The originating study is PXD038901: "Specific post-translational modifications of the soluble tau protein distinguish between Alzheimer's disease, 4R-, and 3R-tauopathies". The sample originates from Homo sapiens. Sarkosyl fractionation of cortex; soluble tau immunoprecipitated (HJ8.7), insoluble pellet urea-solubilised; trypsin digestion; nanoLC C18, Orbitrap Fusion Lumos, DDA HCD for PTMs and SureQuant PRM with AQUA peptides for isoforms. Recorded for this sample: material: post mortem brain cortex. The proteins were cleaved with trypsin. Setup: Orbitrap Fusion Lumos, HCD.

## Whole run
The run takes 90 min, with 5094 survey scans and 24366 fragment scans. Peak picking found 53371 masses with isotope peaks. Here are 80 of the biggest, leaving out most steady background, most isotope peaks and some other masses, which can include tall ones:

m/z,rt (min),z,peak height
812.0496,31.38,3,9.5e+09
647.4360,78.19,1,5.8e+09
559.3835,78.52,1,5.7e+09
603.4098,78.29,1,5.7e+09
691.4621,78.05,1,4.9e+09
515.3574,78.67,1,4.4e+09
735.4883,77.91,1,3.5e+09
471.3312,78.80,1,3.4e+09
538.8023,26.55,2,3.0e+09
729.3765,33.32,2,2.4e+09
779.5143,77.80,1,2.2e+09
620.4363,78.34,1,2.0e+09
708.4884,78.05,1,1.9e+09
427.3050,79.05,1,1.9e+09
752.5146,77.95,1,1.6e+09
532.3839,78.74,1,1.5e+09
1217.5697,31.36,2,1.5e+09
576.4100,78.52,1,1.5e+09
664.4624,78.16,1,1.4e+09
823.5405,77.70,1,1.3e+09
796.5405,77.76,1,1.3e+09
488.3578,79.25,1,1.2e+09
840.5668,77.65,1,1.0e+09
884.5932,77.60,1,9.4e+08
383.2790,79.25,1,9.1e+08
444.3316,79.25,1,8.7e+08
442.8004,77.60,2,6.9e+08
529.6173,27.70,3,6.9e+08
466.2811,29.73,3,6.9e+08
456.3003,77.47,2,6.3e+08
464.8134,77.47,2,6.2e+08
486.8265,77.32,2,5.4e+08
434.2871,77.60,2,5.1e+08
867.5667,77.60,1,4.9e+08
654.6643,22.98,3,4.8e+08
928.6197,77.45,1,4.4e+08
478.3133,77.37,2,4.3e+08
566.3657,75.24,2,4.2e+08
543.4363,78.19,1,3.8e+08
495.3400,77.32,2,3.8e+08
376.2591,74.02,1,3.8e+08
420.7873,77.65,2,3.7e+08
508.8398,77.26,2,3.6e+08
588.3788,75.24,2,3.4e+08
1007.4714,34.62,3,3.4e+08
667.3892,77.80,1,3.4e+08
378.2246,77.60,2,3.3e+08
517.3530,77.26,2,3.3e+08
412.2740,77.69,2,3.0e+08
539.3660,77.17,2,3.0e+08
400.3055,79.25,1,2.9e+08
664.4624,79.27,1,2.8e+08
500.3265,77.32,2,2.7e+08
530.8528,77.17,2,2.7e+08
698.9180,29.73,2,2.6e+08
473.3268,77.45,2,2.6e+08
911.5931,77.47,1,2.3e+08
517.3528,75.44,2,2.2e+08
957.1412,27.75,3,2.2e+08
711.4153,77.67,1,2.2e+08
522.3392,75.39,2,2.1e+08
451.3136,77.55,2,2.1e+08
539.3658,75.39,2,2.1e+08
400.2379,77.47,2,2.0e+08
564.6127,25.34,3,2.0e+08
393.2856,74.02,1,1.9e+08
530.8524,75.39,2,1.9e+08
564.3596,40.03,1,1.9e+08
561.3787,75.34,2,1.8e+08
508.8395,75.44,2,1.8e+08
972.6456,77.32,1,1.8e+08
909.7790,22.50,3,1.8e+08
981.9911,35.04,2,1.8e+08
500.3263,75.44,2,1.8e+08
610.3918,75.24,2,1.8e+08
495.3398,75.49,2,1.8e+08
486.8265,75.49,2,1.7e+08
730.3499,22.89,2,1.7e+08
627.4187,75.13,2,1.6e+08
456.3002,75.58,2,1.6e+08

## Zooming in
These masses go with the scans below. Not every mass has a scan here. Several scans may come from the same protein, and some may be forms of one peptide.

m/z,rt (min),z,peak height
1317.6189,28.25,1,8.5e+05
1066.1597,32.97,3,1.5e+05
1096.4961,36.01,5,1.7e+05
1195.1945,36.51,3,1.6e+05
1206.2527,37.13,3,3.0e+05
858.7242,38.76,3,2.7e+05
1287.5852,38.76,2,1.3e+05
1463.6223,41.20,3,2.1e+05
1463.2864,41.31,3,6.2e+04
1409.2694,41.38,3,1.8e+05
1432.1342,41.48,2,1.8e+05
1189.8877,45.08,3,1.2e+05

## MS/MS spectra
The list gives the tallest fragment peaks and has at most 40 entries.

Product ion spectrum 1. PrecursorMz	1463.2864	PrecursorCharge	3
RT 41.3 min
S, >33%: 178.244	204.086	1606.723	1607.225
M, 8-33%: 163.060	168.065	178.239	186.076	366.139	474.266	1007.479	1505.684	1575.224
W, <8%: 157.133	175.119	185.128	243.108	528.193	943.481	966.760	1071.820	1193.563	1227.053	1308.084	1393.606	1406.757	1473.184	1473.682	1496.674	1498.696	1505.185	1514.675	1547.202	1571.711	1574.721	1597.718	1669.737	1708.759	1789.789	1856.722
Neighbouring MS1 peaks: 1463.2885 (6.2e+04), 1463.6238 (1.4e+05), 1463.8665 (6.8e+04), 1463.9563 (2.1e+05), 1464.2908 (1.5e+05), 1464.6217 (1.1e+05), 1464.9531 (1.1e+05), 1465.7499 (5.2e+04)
Candidates, best first:
1. AINQGNYGWQAGN[+1378.4757]HSAFWGM[+15.9949]TLDEGIR (very likely)
Source protein: Tubulointerstitial nephritis antigen-like (TINAGL1, Q9GZM7)
Peaks accounted for: 157.133 a2, 168.065 ox HexNAc-2H2O, 175.119 y1, 185.128 b2, 186.076 ox HexNAc-H2O, 204.086 ox HexNAc, 243.108 int. NQ, 366.139 ox HexHexNAc, 474.266 y4, 528.193 ox Hex2HexNAc, 943.481 y9-CH4SO, 1007.479 y9, 1193.563 y10, 1498.696 y13, 1505.185 Y0 2+, 1505.684 Y0 2+ M+1, 1606.723 Y1 2+, 1607.225 Y1 2+ M+1, 1669.737 b16, 1789.789 y16-NH3

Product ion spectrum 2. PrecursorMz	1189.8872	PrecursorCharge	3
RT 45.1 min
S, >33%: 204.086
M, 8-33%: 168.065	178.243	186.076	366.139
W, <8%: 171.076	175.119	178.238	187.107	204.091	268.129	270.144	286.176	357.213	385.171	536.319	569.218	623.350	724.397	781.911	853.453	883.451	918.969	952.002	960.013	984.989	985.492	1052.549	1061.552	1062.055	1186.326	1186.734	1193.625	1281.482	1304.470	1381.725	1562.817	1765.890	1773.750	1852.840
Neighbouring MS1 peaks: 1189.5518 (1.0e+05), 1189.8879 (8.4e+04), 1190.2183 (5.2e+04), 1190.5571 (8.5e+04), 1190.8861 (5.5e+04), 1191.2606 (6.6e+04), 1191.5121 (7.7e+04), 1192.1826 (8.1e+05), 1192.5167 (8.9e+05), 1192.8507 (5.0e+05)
Candidates, best first:
1. SVVAPATDGGLNLTSTFLR carrying about 1648 Da of N-glycan of unsettled composition, taking the precursor as the M+1 isotope peak (very likely)
Source protein: Prostaglandin-H2 D-isomerase (PTGDS, P41222)
Peaks accounted for: 168.065 ox HexNAc-2H2O, 175.119 y1, 186.076 ox HexNAc-H2O, 187.107 b2, 204.086 ox HexNAc, 270.144 int. PAT, 286.176 b3, 357.213 b4, 366.139 ox HexHexNAc, 385.171 int. PATD, 536.319 y4, 623.350 y5, 724.397 y6, 781.911 y15 2+, 960.013 Y0 2+, 1061.552 Y1 2+, 1062.055 Y1 2+ M+1, 1562.817 y15

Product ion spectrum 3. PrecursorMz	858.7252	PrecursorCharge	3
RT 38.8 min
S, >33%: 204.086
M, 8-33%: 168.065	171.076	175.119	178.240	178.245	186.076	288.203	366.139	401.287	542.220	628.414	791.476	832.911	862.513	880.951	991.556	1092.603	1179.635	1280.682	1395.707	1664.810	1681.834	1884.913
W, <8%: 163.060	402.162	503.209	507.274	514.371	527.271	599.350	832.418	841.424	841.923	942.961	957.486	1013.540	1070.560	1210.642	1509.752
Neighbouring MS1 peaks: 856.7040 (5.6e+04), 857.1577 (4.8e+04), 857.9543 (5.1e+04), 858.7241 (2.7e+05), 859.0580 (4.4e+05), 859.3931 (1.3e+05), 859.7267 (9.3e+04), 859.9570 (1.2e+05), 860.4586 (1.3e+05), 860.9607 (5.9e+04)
Candidates, best first:
1. TAN[+892.3172]DTSTEAYNLLLR (very likely)
Source protein: Laminin subunit gamma-1 (LAMC1, P11047)
Peaks accounted for: 168.065 ox HexNAc-2H2O, 175.119 y1, 186.076 ox HexNAc-H2O, 204.086 ox HexNAc, 288.203 y2, 366.139 ox HexHexNAc, 401.287 y3, 402.162 b4, 503.209 b5, 514.371 y4, 628.414 y5, 791.476 y6, 841.424 Y0 2+, 841.923 Y0 2+ M+1, 862.513 y7, 942.961 Y1 2+, 991.556 y8, 1092.603 y9, 1179.635 y10, 1280.682 y11, 1395.707 y12, 1509.752 y13, 1681.834 Y0, 1884.913 Y1

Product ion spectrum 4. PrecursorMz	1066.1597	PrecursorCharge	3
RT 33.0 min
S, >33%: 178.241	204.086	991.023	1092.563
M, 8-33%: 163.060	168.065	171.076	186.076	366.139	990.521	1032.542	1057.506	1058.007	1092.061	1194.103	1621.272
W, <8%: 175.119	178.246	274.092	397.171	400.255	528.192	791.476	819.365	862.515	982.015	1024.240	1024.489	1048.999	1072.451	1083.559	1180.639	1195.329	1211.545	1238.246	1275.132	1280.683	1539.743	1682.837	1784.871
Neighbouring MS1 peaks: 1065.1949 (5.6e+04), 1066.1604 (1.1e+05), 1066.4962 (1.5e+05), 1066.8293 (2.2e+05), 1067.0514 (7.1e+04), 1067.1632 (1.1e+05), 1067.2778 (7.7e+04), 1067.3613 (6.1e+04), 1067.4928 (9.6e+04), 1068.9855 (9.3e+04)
Candidates, best first:
1. VAKTAN[+1216.4229]DTSTEAYNLLLR (very likely)
Source protein: Laminin subunit gamma-1 (LAMC1, P11047)
Peaks accounted for: 168.065 ox HexNAc-2H2O, 175.119 y1, 186.076 ox HexNAc-H2O, 204.086 ox HexNAc, 366.139 ox HexHexNAc, 400.255 b4, 528.192 ox Hex2HexNAc, 791.476 y6, 862.515 y7, 990.521 Y0 2+, 1092.061 Y1 2+, 1280.683 y11

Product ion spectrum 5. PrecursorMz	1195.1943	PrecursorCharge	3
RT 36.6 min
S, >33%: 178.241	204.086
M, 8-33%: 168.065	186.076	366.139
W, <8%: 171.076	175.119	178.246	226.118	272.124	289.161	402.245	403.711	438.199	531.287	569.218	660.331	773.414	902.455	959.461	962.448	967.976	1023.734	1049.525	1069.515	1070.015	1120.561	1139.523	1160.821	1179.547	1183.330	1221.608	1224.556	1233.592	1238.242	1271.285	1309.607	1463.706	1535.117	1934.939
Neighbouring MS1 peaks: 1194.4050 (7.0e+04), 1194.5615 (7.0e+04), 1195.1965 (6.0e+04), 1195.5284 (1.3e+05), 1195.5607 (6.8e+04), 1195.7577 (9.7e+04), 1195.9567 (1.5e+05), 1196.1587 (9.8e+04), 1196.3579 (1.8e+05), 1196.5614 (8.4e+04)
Candidates, best first:
1. TLAGENQTAFEIEELNR carrying about 1648 Da of N-glycan of unsettled composition, taking the precursor as the M+1 isotope peak (very likely)
Source protein: Laminin subunit gamma-1 (LAMC1, P11047)
Peaks accounted for: 168.065 ox HexNAc-2H2O, 175.119 y1, 186.076 ox HexNAc-H2O, 204.086 ox HexNAc, 289.161 y2, 366.139 ox HexHexNAc, 402.245 y3, 531.287 y4, 660.331 y5, 773.414 y6, 902.455 y7, 967.976 Y0 2+, 1049.525 y8, 1069.515 Y1 2+, 1070.015 Y1 2+ M+1, 1120.561 y9, 1221.608 y10, 1463.706 y12, 1934.939 Y0

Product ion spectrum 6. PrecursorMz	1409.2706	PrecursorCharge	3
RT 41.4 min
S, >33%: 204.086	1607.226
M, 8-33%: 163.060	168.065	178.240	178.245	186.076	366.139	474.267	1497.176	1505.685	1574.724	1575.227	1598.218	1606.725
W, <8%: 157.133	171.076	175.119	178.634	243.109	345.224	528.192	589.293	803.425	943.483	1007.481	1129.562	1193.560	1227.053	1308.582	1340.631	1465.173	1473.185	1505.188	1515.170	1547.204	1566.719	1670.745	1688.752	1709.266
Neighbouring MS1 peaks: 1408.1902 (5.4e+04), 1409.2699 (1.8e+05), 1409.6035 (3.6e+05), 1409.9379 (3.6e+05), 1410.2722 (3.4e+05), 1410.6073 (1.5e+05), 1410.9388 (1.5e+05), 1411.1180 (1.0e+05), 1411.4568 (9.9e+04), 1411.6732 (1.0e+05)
Candidates, best first:
1. AINQGNYGWQAGN[+1216.4229]HSAFWGM[+15.9949]TLDEGIR (very likely)
Source protein: Tubulointerstitial nephritis antigen-like (TINAGL1, Q9GZM7)
Peaks accounted for: 157.133 a2, 168.065 ox HexNAc-2H2O, 175.119 y1, 186.076 ox HexNAc-H2O, 204.086 ox HexNAc, 243.109 int. NQ, 345.224 y3, 366.139 ox HexHexNAc, 474.267 y4, 528.192 ox Hex2HexNAc, 589.293 y5, 803.425 y7, 943.483 y9-CH4SO, 1007.481 y9, 1129.562 y10-CH4SO, 1193.560 y10, 1340.631 y11, 1505.188 Y0 2+, 1606.725 Y1 2+

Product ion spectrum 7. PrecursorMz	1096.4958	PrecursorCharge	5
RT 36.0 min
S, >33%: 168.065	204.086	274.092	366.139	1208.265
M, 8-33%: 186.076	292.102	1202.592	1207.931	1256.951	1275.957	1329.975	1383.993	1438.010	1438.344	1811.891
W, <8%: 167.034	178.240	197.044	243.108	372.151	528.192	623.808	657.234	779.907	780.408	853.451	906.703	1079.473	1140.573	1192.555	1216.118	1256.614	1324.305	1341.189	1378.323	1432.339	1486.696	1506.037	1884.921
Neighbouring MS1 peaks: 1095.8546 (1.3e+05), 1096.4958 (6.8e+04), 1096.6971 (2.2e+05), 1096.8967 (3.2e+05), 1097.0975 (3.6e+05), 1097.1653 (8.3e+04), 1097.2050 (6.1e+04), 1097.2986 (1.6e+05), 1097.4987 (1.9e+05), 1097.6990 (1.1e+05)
Candidates, best first: no confident match

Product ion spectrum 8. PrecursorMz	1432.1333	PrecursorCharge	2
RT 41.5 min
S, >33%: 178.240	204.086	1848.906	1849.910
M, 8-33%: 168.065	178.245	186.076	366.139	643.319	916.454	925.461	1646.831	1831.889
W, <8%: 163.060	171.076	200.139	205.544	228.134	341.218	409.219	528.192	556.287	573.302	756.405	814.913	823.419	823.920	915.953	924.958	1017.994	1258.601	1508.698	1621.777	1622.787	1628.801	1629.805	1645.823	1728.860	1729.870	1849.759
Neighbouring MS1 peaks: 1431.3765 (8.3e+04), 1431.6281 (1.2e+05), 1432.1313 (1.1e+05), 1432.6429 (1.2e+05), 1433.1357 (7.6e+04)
Candidates, best first:
1. QVLSYGQN[+1216.4229]LSFSFR selected as M+1 (very likely)
Source protein: Laminin subunit gamma-1 (LAMC1, P11047)
Peaks accounted for: 168.065 ox HexNAc-2H2O, 186.076 ox HexNAc-H2O, 200.139 a2, 204.086 ox HexNAc, 228.134 b2, 341.218 b3, 366.139 ox HexHexNAc, 409.219 y3, 528.192 ox Hex2HexNAc, 556.287 y4, 573.302 b5-H2O, 643.319 y5, 756.405 y6, 823.419 Y0 2+, 823.920 Y0 2+ M+1, 924.958 Y1 2+, 925.461 Y1 2+ M+1, 1645.823 Y0, 1646.831 Y0 M+1, 1848.906 Y1, 1849.910 Y1 M+1

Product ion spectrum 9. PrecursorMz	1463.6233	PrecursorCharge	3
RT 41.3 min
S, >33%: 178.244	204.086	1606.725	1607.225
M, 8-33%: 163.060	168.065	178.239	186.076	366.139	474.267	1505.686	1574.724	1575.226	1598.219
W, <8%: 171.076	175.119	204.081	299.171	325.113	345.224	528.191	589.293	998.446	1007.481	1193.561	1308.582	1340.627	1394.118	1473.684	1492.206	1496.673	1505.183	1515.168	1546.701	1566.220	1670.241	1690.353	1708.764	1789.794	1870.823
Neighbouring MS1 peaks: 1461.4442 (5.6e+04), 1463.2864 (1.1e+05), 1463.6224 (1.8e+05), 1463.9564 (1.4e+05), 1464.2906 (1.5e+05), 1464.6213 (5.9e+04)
Candidates, best first:
1. AINQGNYGWQAGN[+1378.4757]HSAFWGM[+15.9949]TLDEGIR selected as M+1 (very likely)
Source protein: Tubulointerstitial nephritis antigen-like (TINAGL1, Q9GZM7)
Peaks accounted for: 168.065 ox HexNAc-2H2O, 175.119 y1, 186.076 ox HexNAc-H2O, 204.086 ox HexNAc, 299.171 b3, 345.224 y3, 366.139 ox HexHexNAc, 474.267 y4, 528.191 ox Hex2HexNAc, 589.293 y5, 1007.481 y9, 1193.561 y10, 1340.627 y11, 1505.183 Y0 2+, 1505.686 Y0 2+ M+1, 1606.725 Y1 2+, 1607.225 Y1 2+ M+1, 1789.794 y16-NH3

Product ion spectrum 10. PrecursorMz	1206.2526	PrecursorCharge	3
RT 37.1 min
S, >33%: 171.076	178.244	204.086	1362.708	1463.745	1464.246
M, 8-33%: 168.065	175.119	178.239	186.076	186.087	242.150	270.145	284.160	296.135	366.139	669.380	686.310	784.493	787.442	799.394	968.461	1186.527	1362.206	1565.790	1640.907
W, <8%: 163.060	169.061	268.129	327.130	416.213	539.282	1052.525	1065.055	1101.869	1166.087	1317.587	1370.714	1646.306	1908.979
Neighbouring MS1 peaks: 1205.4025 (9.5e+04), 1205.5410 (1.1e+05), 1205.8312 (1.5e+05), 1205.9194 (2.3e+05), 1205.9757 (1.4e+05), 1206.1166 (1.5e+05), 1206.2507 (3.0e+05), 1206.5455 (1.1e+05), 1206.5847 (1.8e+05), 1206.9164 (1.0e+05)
Candidates, best first: none found

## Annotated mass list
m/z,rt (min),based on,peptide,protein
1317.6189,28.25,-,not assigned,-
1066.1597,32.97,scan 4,VAKTAN[+1216.4229]DTSTEAYNLLLR,LAMC1
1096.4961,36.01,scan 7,not assigned,-
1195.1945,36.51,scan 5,"TLAGENQTAFEIEELNR with an N-glycan of about 1648 Da, composition not settled, taking the precursor as the M+1 isotope peak",LAMC1
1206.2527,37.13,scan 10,not assigned,-
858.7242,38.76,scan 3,TAN[+892.3172]DTSTEAYNLLLR,LAMC1
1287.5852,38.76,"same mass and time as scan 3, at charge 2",TAN[+892.3172]DTSTEAYNLLLR,LAMC1
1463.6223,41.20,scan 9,AINQGNYGWQAGN[+1378.4757]HSAFWGM[+15.9949]TLDEGIR selected as M+1,TINAGL1
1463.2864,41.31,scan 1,AINQGNYGWQAGN[+1378.4757]HSAFWGM[+15.9949]TLDEGIR,TINAGL1
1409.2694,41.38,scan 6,AINQGNYGWQAGN[+1216.4229]HSAFWGM[+15.9949]TLDEGIR,TINAGL1
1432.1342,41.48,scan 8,QVLSYGQN[+1216.4229]LSFSFR selected as M+1,LAMC1
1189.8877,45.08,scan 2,"SVVAPATDGGLNLTSTFLR carrying about 1648 Da of N-glycan of unsettled composition, taking the precursor as the M+1 isotope peak",PTGDS

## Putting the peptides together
- Scans 3, 4, 5 and 8: 4 peptides of Laminin subunit gamma-1 (LAMC1, P11047). These scans cover residues 569-582 and 1200-1234 of its 1609 residues.